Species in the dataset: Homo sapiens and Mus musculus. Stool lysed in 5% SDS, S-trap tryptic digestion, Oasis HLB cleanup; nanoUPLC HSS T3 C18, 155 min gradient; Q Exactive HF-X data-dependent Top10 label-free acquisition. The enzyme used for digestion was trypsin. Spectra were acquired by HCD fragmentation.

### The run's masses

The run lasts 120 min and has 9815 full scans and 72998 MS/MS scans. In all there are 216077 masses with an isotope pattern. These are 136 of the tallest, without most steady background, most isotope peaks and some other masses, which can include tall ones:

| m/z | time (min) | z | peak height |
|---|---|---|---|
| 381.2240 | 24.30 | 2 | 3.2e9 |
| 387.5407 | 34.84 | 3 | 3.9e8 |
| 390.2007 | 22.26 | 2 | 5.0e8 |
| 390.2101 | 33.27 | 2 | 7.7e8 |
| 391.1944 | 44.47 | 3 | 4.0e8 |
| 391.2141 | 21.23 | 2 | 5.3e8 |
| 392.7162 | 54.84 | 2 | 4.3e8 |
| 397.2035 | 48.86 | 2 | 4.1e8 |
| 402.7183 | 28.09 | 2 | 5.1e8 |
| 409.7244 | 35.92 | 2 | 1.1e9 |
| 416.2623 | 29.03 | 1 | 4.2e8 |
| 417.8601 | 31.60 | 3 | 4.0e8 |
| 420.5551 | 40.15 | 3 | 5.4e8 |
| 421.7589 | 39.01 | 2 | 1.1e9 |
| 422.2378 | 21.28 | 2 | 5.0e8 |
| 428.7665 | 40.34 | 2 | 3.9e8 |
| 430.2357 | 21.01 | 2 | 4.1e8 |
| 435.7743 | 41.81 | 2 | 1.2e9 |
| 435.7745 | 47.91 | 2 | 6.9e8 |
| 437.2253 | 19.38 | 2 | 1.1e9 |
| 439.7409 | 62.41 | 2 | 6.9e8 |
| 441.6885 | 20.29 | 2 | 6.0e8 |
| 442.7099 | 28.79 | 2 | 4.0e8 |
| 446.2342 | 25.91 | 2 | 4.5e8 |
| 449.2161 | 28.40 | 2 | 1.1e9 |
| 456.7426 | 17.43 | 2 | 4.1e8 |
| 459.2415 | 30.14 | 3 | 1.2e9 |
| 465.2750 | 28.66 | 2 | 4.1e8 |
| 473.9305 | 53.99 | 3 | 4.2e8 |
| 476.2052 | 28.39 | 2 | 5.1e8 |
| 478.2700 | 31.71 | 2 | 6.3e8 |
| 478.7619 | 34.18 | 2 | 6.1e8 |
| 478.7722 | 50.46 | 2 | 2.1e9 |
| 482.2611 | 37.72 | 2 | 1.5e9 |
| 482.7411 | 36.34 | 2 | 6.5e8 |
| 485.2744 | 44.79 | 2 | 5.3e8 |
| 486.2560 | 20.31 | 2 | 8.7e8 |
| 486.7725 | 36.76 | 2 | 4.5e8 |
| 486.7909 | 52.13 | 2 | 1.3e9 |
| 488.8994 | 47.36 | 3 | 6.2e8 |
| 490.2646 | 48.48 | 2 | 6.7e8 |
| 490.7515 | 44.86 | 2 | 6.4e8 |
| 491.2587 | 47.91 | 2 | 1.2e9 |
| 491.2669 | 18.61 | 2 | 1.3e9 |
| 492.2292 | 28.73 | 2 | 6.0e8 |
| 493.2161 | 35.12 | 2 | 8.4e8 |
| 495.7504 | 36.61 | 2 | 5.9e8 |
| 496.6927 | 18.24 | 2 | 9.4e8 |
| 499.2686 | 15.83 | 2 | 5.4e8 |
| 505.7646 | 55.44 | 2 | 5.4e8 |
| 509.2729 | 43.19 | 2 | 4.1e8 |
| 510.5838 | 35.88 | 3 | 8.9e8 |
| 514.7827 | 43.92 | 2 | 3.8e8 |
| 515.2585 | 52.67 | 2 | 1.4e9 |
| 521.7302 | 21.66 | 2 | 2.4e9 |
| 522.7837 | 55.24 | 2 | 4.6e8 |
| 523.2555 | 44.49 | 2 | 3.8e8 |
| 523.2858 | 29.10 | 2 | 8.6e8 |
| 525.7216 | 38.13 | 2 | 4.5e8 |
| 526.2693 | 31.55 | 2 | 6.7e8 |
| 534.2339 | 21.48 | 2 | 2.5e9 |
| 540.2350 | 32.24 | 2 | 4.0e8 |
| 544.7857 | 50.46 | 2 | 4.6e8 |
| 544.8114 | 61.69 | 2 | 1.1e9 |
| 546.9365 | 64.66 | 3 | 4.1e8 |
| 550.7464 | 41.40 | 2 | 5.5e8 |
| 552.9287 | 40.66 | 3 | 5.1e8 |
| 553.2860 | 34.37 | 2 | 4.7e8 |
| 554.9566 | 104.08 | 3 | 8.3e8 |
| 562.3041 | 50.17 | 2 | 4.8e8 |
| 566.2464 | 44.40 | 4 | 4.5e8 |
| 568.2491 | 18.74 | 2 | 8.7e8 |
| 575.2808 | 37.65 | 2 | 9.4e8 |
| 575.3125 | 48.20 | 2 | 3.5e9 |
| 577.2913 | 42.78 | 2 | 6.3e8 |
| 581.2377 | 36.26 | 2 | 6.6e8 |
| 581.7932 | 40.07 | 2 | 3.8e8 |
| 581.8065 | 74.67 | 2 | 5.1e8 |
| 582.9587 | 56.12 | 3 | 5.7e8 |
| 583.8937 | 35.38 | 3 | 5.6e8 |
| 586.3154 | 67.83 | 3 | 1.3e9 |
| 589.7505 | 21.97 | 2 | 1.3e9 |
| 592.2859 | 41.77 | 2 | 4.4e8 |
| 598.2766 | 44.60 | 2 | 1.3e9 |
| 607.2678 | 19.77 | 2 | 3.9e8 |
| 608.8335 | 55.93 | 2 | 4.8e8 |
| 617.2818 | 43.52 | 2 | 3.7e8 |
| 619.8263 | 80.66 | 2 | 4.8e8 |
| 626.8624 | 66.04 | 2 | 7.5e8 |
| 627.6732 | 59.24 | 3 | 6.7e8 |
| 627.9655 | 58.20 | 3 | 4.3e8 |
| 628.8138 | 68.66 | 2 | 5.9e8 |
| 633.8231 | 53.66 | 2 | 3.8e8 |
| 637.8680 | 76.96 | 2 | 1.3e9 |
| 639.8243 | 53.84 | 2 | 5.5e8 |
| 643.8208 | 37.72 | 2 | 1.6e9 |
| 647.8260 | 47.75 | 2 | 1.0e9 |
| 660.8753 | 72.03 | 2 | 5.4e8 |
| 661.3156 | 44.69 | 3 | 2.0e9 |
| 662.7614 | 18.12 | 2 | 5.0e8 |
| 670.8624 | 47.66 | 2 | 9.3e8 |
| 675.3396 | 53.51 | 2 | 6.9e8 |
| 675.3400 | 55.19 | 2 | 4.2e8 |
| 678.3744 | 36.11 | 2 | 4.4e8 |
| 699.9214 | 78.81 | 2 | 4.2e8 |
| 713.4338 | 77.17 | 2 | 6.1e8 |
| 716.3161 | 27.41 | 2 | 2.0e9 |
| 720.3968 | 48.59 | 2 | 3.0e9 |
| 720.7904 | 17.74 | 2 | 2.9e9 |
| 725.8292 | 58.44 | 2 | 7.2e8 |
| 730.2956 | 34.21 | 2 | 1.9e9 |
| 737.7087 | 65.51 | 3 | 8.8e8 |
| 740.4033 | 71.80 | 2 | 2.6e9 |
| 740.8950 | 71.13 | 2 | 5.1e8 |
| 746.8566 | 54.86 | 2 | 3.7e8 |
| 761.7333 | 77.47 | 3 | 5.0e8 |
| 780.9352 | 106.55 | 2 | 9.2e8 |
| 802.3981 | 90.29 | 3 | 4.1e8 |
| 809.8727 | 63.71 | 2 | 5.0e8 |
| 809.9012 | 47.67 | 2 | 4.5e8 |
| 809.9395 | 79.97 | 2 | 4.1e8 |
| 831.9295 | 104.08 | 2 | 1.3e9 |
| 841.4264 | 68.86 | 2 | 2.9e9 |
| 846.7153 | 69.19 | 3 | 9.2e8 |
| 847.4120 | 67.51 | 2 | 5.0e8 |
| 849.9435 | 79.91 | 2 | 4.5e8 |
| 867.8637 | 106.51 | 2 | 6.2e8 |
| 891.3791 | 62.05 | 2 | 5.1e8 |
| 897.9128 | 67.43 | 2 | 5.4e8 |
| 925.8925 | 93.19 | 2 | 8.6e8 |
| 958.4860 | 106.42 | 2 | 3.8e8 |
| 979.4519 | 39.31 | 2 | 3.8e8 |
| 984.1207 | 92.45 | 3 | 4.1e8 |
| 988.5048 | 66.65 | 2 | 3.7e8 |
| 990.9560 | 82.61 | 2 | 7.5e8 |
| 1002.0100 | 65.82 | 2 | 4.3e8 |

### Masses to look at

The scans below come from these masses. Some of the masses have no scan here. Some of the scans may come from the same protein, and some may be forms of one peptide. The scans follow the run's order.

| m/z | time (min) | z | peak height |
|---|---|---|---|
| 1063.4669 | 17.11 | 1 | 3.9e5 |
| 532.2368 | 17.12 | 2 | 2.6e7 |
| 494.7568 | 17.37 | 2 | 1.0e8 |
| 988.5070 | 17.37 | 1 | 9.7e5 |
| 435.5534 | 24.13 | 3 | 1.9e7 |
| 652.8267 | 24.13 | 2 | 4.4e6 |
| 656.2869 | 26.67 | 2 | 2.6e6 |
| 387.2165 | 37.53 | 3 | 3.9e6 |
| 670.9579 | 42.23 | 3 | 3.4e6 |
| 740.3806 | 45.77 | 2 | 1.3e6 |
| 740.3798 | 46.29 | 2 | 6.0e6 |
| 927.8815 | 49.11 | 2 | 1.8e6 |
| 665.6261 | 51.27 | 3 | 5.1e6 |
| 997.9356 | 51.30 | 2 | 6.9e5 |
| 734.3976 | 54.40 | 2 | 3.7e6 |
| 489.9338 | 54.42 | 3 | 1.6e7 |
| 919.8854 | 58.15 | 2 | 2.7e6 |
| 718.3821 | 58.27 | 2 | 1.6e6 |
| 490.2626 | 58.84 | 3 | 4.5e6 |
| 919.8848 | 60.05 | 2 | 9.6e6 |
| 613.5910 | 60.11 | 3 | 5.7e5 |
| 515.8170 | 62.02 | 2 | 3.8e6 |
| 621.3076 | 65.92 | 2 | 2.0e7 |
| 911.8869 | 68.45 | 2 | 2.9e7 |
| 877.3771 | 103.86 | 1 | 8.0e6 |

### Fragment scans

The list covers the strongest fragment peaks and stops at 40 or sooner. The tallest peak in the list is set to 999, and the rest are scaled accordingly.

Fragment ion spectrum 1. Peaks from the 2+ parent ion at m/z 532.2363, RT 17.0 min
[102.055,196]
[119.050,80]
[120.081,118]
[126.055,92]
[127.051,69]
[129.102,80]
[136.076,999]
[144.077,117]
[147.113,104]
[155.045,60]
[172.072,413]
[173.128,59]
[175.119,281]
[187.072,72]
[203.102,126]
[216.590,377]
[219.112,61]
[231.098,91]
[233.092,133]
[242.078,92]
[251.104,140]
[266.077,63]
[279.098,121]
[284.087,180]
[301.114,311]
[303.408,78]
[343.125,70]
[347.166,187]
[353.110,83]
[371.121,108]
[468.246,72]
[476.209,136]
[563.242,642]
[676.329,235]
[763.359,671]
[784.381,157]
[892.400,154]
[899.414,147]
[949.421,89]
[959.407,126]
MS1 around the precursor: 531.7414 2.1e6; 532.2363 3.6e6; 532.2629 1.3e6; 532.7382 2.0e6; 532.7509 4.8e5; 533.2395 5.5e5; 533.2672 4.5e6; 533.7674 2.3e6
Proposed peptide: NGESLSEGDR
Confidence in the match: firm, 99%
Protein: Cell adhesion molecule CEACAM1 (Ceacam1, P31809, Mus musculus) (or a close relative)
Identified fragments:
mz,ion
102.055,imm E
144.077,a2
155.045,b2-NH3
172.072,b2
175.119,y1
187.072,int(GE)
284.087,b3-NH3
301.114,b3
347.166,y3
371.121,b4-NH3
476.209,y4
563.242,y5
676.329,y6
763.359,y7
892.400,y8
949.421,y9

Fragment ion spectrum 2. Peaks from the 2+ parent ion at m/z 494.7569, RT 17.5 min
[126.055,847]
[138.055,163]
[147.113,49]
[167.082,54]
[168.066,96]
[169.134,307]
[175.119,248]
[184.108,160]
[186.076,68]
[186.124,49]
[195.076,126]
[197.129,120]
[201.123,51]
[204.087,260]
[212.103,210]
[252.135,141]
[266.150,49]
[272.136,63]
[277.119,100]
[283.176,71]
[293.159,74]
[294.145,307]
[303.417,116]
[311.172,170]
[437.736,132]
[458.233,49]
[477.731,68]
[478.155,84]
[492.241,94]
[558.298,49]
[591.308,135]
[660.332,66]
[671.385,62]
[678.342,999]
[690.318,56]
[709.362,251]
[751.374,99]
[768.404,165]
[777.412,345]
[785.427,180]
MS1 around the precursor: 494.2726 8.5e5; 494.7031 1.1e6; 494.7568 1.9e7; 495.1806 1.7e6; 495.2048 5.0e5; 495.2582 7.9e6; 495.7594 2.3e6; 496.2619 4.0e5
Proposed peptide: NPVSVN(+203.08)R
Confidence in the match: good, 85%
Other candidates: something unlisted (speculative, 15%)
Protein: Cell adhesion molecule CEACAM1 (Ceacam1, P31809, Mus musculus) (or a close relative)
Identified fragments:
mz,ion
169.134,int(PV-CO)
175.119,y1
184.108,a2
195.076,b2-NH3
197.129,int(PV)
212.103,b2
283.176,a3
293.159,b3-H2O
294.145,b3-NH3
311.172,b3
437.736,y6++
492.241,y2
591.308,y3
660.332,y4-H2O
678.342,y4
777.412,y5

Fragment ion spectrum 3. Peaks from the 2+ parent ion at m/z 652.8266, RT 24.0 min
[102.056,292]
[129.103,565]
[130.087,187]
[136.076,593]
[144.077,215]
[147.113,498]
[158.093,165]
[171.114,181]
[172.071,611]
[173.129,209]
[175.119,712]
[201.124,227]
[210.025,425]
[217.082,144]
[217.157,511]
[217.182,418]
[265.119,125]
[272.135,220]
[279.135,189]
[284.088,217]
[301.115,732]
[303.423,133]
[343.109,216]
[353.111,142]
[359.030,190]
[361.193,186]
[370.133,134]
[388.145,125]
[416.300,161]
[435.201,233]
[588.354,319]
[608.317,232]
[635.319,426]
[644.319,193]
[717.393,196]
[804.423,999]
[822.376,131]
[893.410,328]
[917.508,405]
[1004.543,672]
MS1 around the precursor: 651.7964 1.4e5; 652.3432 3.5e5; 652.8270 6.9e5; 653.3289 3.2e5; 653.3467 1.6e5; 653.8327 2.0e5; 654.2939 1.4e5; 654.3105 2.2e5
Against scan 1, this peptide measures about 241.18 Da heavier. Recurring here: that scan's b2 and b3. Shifted by that mass: that scan's y1 to 416.300 (y3 here), y3 to 588.354 (y5 here), y4 to 717.393 (y6 here), y5 to 804.423 (y7 here), y6 to 917.508 (y8 here).
Proposed peptide: NGESLSEGDRLK
Confidence in the match: firm, 99%
Protein: Cell adhesion molecule CEACAM1 (Ceacam1, P31809, Mus musculus) (or a close relative)
Identified fragments:
mz,ion
102.056,imm E
129.103,y1-H2O
130.087,y1-NH3
144.077,a2
147.113,y1
172.071,b2
173.129,int(SL-CO)
201.124,int(SL)
217.082,int(ES)
272.135,int(DR)
284.088,b3-NH3
301.115,b3
370.133,b4-H2O
388.145,b4
416.300,y3
588.354,y5
644.319,precursor-NH3++
717.393,y6
804.423,y7
917.508,y8
1004.543,y9

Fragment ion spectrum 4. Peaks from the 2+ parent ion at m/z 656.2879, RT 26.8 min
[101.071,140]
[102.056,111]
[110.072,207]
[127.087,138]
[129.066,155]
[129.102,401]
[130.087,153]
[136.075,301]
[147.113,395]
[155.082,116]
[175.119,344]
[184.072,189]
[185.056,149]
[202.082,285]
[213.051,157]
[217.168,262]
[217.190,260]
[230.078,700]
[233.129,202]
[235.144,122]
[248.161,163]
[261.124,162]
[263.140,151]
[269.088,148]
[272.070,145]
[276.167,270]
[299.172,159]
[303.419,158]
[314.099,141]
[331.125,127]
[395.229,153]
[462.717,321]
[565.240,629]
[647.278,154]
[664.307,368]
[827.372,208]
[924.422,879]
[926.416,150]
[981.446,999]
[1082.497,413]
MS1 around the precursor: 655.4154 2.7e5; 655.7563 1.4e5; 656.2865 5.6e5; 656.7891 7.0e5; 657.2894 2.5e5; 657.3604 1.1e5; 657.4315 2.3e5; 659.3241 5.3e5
Proposed peptide: NDTGPYVC(+57.02)ETR
Confidence in the match: firm, 99%
Protein: Cell adhesion molecule CEACAM1 (Ceacam1, P31809, Mus musculus) (or a close relative)
Identified fragments:
mz,ion
102.056,imm E
127.087,int(GP-CO)
136.075,imm Y
155.082,int(GP)
175.119,y1
202.082,a2
213.051,b2-NH3
230.078,b2
233.129,int(PY-CO)
235.144,int(YV-CO)
261.124,int(PY)
263.140,int(YV)
276.167,y2
314.099,b3-NH3
331.125,b3
462.717,y7++
565.240,y4
647.278,precursor-H2O++
664.307,y5
827.372,y6
924.422,y7
981.446,y8
1082.497,y9

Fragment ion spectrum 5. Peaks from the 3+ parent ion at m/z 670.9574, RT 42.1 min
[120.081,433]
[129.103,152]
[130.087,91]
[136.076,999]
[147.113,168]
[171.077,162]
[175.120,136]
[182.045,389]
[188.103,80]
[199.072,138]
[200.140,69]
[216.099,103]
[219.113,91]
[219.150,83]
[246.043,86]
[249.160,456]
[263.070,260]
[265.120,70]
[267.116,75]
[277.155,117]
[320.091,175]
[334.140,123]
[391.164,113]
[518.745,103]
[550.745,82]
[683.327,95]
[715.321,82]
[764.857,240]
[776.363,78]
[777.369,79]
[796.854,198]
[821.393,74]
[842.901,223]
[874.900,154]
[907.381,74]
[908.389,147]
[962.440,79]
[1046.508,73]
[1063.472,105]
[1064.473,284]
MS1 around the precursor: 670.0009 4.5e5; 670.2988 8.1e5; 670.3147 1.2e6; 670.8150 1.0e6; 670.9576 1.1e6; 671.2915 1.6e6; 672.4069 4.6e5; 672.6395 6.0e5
Proposed peptide: DM(+15.99)GVYTLDM(+15.99)TDENYRR
Confidence in the match: good, 90%
Protein: Cell adhesion molecule CEACAM1 (Ceacam1, P31809, Mus musculus)
Identified fragments:
mz,ion
136.076,imm Y
175.120,y1
199.072,b2-CH4SO
263.070,b2
320.091,b3
518.745,y8-CH4SO++
550.745,y8++
683.327,y11-CH4SO++
715.321,y11++
764.857,y12-CH4SO++
796.854,y12++
842.901,y14-CH4SO++
874.900,y14++

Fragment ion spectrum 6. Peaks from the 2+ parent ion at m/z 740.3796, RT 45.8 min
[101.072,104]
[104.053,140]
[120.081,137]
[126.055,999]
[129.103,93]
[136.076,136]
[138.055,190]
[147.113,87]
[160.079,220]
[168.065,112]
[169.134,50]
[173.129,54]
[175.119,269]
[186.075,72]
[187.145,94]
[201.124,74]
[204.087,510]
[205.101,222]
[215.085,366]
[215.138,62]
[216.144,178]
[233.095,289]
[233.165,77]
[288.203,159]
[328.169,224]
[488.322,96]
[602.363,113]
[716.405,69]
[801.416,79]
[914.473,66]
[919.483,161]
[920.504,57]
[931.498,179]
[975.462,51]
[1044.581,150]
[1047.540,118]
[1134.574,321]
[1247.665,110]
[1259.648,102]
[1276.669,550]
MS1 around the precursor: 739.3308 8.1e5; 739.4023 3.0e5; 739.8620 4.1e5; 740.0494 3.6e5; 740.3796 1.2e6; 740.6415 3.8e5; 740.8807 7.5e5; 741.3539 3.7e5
Proposed peptide: MTLSQN(+203.08)NSILR
Confidence in the match: good, 85%
Other candidates: something unlisted (speculative, 15%)
Protein: Cell adhesion molecule CEACAM1 (Ceacam1, P31809, Mus musculus)
Identified fragments:
mz,ion
101.072,imm Q
104.053,imm M
175.119,y1
205.101,a2
215.085,b2-H2O
233.095,b2
288.203,y2
328.169,b3-H2O
488.322,y4
602.363,y5
919.483,y6
1047.540,y7
1134.574,y8
1247.665,y9

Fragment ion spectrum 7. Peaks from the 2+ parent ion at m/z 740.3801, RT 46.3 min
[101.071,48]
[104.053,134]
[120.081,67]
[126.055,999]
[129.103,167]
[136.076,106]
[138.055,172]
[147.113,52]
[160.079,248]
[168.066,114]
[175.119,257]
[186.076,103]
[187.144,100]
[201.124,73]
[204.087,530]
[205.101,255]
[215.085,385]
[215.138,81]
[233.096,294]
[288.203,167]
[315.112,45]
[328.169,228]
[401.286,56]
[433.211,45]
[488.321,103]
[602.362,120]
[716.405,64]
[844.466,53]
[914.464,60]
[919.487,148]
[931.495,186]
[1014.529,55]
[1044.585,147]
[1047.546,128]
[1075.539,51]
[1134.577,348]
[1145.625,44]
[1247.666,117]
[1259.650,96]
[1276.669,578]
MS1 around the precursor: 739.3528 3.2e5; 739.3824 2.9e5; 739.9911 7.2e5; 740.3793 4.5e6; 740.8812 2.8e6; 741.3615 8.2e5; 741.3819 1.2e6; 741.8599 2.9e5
Same precursor as scan 6. Recurring here: that scan's y1, y2, y4, y5, y6, y7, y8 and y9.
Proposed peptide: MTLSQN(+203.08)NSILR
Confidence in the match: good, 85%
Other candidates: something unlisted (speculative, 15%)
Protein: Cell adhesion molecule CEACAM1 (Ceacam1, P31809, Mus musculus)
Identified fragments:
mz,ion
101.071,imm Q
104.053,imm M
175.119,y1
205.101,a2
215.085,b2-H2O
233.096,b2
288.203,y2
328.169,b3-H2O
401.286,y3
433.211,b4
488.321,y4
602.362,y5
919.487,y6
1047.546,y7
1134.577,y8
1247.666,y9

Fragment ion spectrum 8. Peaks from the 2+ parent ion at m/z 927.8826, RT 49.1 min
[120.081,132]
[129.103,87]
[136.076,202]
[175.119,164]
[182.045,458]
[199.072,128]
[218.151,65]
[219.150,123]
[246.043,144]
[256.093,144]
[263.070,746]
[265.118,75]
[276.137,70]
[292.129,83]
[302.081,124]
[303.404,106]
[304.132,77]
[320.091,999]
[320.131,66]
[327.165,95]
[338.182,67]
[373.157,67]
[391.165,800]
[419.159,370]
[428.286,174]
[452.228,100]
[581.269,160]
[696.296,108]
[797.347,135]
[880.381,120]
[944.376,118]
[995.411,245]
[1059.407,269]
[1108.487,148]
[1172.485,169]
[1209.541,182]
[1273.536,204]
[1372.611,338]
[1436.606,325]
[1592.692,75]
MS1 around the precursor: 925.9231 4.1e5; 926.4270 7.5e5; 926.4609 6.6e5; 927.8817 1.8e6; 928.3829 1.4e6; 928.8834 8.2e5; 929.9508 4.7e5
Relative to scan 5, this peptide measures about 156.10 Da lighter. The peaks in common include scan 5's b2, b3 and y1.
Proposed peptide: DM(+15.99)GVYTLDM(+15.99)TDENYR
Confidence in the match: firm, 99%
Protein: Cell adhesion molecule CEACAM1 (Ceacam1, P31809, Mus musculus)
Identified fragments:
mz,ion
136.076,imm Y
175.119,y1
199.072,b2-CH4SO
256.093,b3-CH4SO
263.070,b2
265.118,int(YT)
302.081,b3-H2O
304.132,int(M(+15.99)GV)
320.091,b3
338.182,y2
391.165,a4
419.159,b4
452.228,y3
581.269,y4
696.296,y5
797.347,y6
880.381,y7-CH4SO
944.376,y7
995.411,y8-CH4SO
1059.407,y8
1108.487,y9-CH4SO
1172.485,y9
1209.541,y10-CH4SO
1273.536,y10
1372.611,y11-CH4SO
1436.606,y11
1592.692,y13

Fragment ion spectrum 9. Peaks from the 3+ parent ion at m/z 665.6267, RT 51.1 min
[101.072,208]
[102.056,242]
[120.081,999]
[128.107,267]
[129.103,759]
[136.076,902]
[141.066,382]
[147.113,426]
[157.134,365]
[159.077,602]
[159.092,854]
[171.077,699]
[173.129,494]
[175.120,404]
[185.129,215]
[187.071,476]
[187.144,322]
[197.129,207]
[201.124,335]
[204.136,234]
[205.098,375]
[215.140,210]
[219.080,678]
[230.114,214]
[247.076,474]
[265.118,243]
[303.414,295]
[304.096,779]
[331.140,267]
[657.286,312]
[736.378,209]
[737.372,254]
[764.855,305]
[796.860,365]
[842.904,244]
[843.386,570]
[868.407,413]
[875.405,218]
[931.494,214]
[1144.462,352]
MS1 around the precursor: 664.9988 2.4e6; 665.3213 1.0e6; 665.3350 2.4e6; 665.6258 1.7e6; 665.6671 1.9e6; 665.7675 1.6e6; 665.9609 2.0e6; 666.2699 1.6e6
Against scan 5, this peptide measures about 15.99 Da lighter. The peaks in common include scan 5's y1 and y12++. Shifted by that mass: scan 5's b2 to 247.076, b3 to 304.096.
Proposed peptide: DMGVYTLDM(+15.99)TDENYRR
Confidence in the match: good, 90%
Protein: Cell adhesion molecule CEACAM1 (Ceacam1, P31809, Mus musculus)
Identified fragments:
mz,ion
102.056,imm E
136.076,imm Y
175.120,y1
219.080,a2
247.076,b2
304.096,b3
737.372,y5
764.855,y12-CH4SO++
796.860,y12++

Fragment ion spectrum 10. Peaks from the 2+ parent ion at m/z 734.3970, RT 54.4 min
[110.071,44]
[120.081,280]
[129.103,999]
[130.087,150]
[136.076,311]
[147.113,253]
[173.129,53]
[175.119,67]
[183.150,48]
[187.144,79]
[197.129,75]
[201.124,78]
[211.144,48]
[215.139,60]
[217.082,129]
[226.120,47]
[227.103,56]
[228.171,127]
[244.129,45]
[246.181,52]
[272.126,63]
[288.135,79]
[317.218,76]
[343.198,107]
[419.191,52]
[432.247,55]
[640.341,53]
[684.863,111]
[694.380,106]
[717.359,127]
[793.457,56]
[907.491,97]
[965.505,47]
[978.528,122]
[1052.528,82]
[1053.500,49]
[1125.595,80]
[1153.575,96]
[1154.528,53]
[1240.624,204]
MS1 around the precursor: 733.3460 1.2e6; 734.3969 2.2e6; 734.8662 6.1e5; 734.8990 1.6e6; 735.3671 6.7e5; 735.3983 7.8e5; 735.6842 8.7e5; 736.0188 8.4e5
Proposed peptide: VKDFANVYVDAVK
Confidence in the match: firm, 99%
Protein: Apolipoprotein A-I (Apoa1, Q00623, Mus musculus)
Identified fragments:
mz,ion
120.081,imm F
129.103,y1-H2O
130.087,y1-NH3
136.076,imm Y
147.113,y1
211.144,b2-NH3
228.171,b2
244.129,int(KD)
246.181,y2
317.218,y3
343.198,b3
432.247,y4
684.863,y12++
694.380,y6
907.491,y8
978.528,y9
1125.595,y10
1240.624,y11

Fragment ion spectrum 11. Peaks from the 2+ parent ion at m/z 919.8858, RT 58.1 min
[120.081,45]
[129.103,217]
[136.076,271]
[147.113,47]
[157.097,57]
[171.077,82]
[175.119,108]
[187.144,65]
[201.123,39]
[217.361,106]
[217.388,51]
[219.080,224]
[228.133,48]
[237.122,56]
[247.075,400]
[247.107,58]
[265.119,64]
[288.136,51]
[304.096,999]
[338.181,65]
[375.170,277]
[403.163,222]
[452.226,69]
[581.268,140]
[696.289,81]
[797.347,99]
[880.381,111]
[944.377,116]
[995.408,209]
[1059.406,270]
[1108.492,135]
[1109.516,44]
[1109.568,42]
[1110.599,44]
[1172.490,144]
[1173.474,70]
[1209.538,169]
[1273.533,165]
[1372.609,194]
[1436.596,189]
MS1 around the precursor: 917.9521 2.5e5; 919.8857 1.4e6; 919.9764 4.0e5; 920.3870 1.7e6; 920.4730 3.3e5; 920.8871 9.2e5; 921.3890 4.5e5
Against scan 8, the neutral mass is about 15.99 Da lighter. The peaks in common include scan 8's y4, y5, y6, y7, y8, y9, y10 and y11. Shifted by that mass: that scan's b2 to 247.075, b3 to 304.096, b4 to 403.163.
Proposed peptide: DMGVYTLDM(+15.99)TDENYR
Confidence in the match: firm, 99%
Protein: Cell adhesion molecule CEACAM1 (Ceacam1, P31809, Mus musculus)
Identified fragments:
mz,ion
129.103,int(GV-CO)
136.076,imm Y
157.097,int(GV)
175.119,y1
219.080,a2
237.122,int(YT-CO)
247.075,b2
247.107,int(YT-H2O)
265.119,int(YT)
288.136,int(MGV)
304.096,b3
338.181,y2
375.170,a4
403.163,b4
452.226,y3
581.268,y4
696.289,y5
797.347,y6
880.381,y7-CH4SO
944.377,y7
995.408,y8-CH4SO
1059.406,y8
1108.492,y9-CH4SO
1172.490,y9
1209.538,y10-CH4SO
1273.533,y10
1372.609,y11-CH4SO
1436.596,y11

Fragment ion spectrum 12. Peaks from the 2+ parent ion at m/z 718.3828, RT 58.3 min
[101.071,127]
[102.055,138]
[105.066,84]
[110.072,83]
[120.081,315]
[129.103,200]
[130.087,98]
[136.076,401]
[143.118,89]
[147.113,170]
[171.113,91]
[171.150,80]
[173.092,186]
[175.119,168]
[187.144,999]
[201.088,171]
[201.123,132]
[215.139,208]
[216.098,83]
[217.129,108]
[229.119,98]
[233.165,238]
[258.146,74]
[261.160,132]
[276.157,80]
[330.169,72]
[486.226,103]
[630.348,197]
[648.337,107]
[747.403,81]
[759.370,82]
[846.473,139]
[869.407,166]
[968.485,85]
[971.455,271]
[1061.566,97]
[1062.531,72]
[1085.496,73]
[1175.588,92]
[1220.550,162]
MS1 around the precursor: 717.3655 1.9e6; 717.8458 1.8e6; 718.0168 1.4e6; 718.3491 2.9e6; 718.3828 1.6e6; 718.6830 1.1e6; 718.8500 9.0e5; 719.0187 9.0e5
Proposed peptide: LFNSQSLQLTER
Confidence in the match: fair, 80%
Other candidates: something unlisted (speculative, 20%)
Protein: Cell adhesion molecule CEACAM1 (Ceacam1, P31809, Mus musculus), if the peptide is right
Identified fragments:
mz,ion
101.071,imm Q
102.055,imm E
120.081,imm F
175.119,y1
233.165,a2
261.160,b2
846.473,y7
1061.566,y9
1175.588,y10

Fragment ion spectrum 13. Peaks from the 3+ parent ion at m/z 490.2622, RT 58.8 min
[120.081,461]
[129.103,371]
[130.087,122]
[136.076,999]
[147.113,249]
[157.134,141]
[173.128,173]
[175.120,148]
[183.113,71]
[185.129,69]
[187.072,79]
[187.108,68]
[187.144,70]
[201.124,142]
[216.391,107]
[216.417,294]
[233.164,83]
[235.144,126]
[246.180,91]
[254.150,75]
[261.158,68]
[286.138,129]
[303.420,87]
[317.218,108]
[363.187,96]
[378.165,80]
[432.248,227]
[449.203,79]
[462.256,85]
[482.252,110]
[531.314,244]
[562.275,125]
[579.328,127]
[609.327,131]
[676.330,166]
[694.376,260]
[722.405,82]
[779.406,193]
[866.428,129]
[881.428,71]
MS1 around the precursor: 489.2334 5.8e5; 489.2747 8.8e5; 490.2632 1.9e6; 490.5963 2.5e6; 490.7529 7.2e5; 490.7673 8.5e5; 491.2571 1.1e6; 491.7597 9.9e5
Compared with scan 10, this peptide measures about 0.99 Da heavier. Recurring here: that scan's y1, y2, y3, y4 and y6.
Proposed peptide: VKDFAN(+0.98)VYVDAVK
Confidence in the match: good, 95%
Protein: Apolipoprotein A-I (Apoa1, Q00623, Mus musculus)
Identified fragments:
mz,ion
120.081,imm F
129.103,y1-H2O
130.087,y1-NH3
136.076,imm Y
147.113,y1
187.072,int(AN(+0.98))
246.180,y2
286.138,int(AN(+0.98)V)
317.218,y3
378.165,int(N(+0.98)VY)
432.248,y4
449.203,int(AN(+0.98)VY)
531.314,y5
676.330,b6
694.376,y6

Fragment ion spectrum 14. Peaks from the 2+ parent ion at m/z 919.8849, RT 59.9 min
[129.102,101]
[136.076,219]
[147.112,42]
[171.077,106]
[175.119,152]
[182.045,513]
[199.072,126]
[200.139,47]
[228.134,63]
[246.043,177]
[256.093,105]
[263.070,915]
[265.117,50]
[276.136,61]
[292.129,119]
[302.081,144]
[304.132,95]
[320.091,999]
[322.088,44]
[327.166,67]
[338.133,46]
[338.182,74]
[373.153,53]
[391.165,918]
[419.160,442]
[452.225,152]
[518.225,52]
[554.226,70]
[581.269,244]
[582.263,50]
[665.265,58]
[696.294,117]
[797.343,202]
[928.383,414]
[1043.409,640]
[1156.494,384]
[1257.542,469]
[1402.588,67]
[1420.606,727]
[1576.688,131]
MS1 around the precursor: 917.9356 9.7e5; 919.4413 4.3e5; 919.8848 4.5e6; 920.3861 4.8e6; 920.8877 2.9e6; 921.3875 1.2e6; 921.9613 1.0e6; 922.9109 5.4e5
The same precursor as scan 11, but 2 min later. A modification may sit on another residue here, which would move the fragments between the two sites. The peaks in common include that scan's y1, y2, y3, y4, y5 and y6.
Proposed peptide: DM(+15.99)GVYTLDMTDENYR
Confidence in the match: firm, 99%
Protein: Cell adhesion molecule CEACAM1 (Ceacam1, P31809, Mus musculus)
Identified fragments:
mz,ion
136.076,imm Y
175.119,y1
199.072,b2-CH4SO
256.093,b3-CH4SO
263.070,b2
265.117,int(YT)
302.081,b3-H2O
304.132,int(M(+15.99)GV)
320.091,b3
338.182,y2
391.165,a4
419.160,b4
452.225,y3
518.225,b5-CH4SO
581.269,y4
665.265,b6-H2O
696.294,y5
797.343,y6
928.383,y7
1043.409,y8
1156.494,y9
1257.542,y10
1402.588,y11-H2O
1420.606,y11
1576.688,y13

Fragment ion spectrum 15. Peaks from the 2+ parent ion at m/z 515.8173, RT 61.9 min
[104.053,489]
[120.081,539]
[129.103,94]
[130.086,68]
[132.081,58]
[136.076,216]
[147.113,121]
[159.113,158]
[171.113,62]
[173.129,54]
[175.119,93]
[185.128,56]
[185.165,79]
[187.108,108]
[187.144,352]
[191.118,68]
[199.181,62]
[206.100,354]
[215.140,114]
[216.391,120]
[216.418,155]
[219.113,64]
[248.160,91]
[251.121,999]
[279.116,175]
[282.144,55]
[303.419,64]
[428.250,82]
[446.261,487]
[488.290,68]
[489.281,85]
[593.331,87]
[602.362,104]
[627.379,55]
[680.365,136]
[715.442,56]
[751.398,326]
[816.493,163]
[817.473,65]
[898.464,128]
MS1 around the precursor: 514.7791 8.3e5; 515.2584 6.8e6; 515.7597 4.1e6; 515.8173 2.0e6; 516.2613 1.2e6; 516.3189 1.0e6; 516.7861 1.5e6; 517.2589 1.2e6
Proposed peptide: TLTLLNVTR
Confidence in the match: good, 90%
Protein: Cell adhesion molecule CEACAM1 (Ceacam1, P31809, Mus musculus) (or a close relative)
Identified fragments:
mz,ion
175.119,y1
187.144,a2
215.140,b2
489.281,y4
602.362,y5
715.442,y6
816.493,y7
Probably mixed in: MFASFPTTK/2 at m/z 515.26, with y1 147.113, y2 248.160, b2 279.116, y4 446.261, y5 593.331, y6 680.365, y7 751.398, y8 898.464

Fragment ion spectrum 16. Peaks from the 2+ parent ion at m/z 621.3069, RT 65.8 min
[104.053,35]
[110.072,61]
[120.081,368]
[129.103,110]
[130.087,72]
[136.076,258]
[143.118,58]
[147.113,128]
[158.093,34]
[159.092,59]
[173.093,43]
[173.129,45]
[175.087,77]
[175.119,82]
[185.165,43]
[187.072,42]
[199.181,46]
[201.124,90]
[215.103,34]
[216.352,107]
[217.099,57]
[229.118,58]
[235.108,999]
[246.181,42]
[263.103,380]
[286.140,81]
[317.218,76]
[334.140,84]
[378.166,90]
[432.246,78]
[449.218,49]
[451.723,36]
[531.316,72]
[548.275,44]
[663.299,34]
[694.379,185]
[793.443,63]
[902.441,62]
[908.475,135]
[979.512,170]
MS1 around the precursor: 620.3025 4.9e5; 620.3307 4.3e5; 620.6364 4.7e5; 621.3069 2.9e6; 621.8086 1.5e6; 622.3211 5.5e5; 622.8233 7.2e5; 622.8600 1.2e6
Relative to scan 13, this peptide measures about 227.17 Da lighter. The peaks in common include scan 13's y1, y2, y3, y4, y5 and y6.
Proposed peptide: DFAN(+0.98)VYVDAVK
Confidence in the match: firm, 99%
Protein: Apolipoprotein A-I (Apoa1, Q00623, Mus musculus)
Identified fragments:
mz,ion
120.081,imm F
129.103,y1-H2O
130.087,y1-NH3
136.076,imm Y
147.113,y1
187.072,int(AN(+0.98))
215.103,int(N(+0.98)V)
235.108,a2
246.181,y2
263.103,b2
286.140,int(AN(+0.98)V)
317.218,y3
334.140,b3
378.166,int(N(+0.98)VY)
432.246,y4
531.316,y5
694.379,y6
793.443,y7
908.475,y8
979.512,y9

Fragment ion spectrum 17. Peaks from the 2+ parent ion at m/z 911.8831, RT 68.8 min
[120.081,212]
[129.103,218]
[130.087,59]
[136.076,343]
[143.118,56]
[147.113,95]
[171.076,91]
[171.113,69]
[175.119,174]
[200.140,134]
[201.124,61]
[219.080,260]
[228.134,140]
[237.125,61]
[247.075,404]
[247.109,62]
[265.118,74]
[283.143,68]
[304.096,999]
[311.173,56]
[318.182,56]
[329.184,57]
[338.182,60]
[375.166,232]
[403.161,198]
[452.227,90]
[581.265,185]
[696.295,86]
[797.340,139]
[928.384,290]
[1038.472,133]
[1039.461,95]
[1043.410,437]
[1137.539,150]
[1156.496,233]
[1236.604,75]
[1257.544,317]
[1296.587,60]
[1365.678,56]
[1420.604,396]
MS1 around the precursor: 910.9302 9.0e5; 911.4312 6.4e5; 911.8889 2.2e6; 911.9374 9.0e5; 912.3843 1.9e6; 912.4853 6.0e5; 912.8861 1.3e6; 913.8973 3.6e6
Relative to scan 14, this peptide measures about 16.00 Da lighter. The peaks in common include that scan's y4, y5, y6, y7, y8, y9, y10 and y11. Shifted by that mass: that scan's b3 to 304.096, b4 to 403.161.
Proposed peptide: DMGVYTLDMTDENYR
Confidence in the match: firm, 99%
Protein: Cell adhesion molecule CEACAM1 (Ceacam1, P31809, Mus musculus)
Identified fragments:
mz,ion
136.076,imm Y
175.119,y1
219.080,a2
237.125,int(YT-CO)
247.075,b2
247.109,int(YT-H2O)
265.118,int(YT)
304.096,b3
338.182,y2
403.161,b4
452.227,y3
581.265,y4
696.295,y5
797.340,y6
928.384,y7
1043.410,y8
1156.496,y9
1257.544,y10
1420.604,y11

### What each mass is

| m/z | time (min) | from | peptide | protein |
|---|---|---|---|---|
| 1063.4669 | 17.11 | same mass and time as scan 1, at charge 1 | NGESLSEGDR | Ceacam1 (or a close relative) |
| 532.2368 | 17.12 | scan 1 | NGESLSEGDR | Ceacam1 (or a close relative) |
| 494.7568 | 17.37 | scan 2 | NPVSVN(+203.08)R | Ceacam1 (or a close relative) |
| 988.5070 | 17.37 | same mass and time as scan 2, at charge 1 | NPVSVN(+203.08)R | Ceacam1 (or a close relative) |
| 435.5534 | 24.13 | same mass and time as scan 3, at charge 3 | NGESLSEGDRLK | Ceacam1 (or a close relative) |
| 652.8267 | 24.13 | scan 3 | NGESLSEGDRLK | Ceacam1 (or a close relative) |
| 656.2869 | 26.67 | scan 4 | NDTGPYVC(+57.02)ETR | Ceacam1 (or a close relative) |
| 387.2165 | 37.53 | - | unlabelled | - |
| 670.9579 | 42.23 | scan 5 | DM(+15.99)GVYTLDM(+15.99)TDENYRR | Ceacam1 |
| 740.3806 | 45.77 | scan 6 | MTLSQN(+203.08)NSILR | Ceacam1 |
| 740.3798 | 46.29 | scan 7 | MTLSQN(+203.08)NSILR | Ceacam1 |
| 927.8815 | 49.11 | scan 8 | DM(+15.99)GVYTLDM(+15.99)TDENYR | Ceacam1 |
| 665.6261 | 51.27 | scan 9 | DMGVYTLDM(+15.99)TDENYRR | Ceacam1 |
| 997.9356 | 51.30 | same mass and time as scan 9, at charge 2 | DMGVYTLDM(+15.99)TDENYRR | Ceacam1 |
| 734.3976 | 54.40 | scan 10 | VKDFANVYVDAVK | Apoa1 |
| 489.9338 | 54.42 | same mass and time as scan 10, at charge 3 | VKDFANVYVDAVK | Apoa1 |
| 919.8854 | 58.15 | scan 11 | DMGVYTLDM(+15.99)TDENYR | Ceacam1 |
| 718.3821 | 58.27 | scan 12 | LFNSQSLQLTER (uncertain) | Ceacam1, if the peptide is right |
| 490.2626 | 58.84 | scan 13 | VKDFAN(+0.98)VYVDAVK | Apoa1 |
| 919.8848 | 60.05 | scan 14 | DM(+15.99)GVYTLDMTDENYR | Ceacam1 |
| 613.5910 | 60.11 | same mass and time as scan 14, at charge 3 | DM(+15.99)GVYTLDMTDENYR | Ceacam1 |
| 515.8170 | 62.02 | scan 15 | TLTLLNVTR | Ceacam1 (or a close relative) |
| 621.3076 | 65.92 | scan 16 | DFAN(+0.98)VYVDAVK | Apoa1 |
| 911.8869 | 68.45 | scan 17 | DMGVYTLDMTDENYR | Ceacam1 |
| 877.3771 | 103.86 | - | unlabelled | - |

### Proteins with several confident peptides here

- Scans 1, 2, 3, 4, 5, 6, 7, 8, 9, 11, 14, 15 and 17: 8 peptides of Cell adhesion molecule CEACAM1 (Ceacam1, P31809, Mus musculus). These scans cover residues 116-131, 183-194, 201-227 and 370-380 of its 521 residues. 5 of the peptides could also come from a close relative. Scan 12 may belong here too.
- Scans 10, 13 and 16: 2 peptides of Apolipoprotein A-I (Apoa1, Q00623, Mus musculus). These scans cover residues 34-46 of its 264 residues.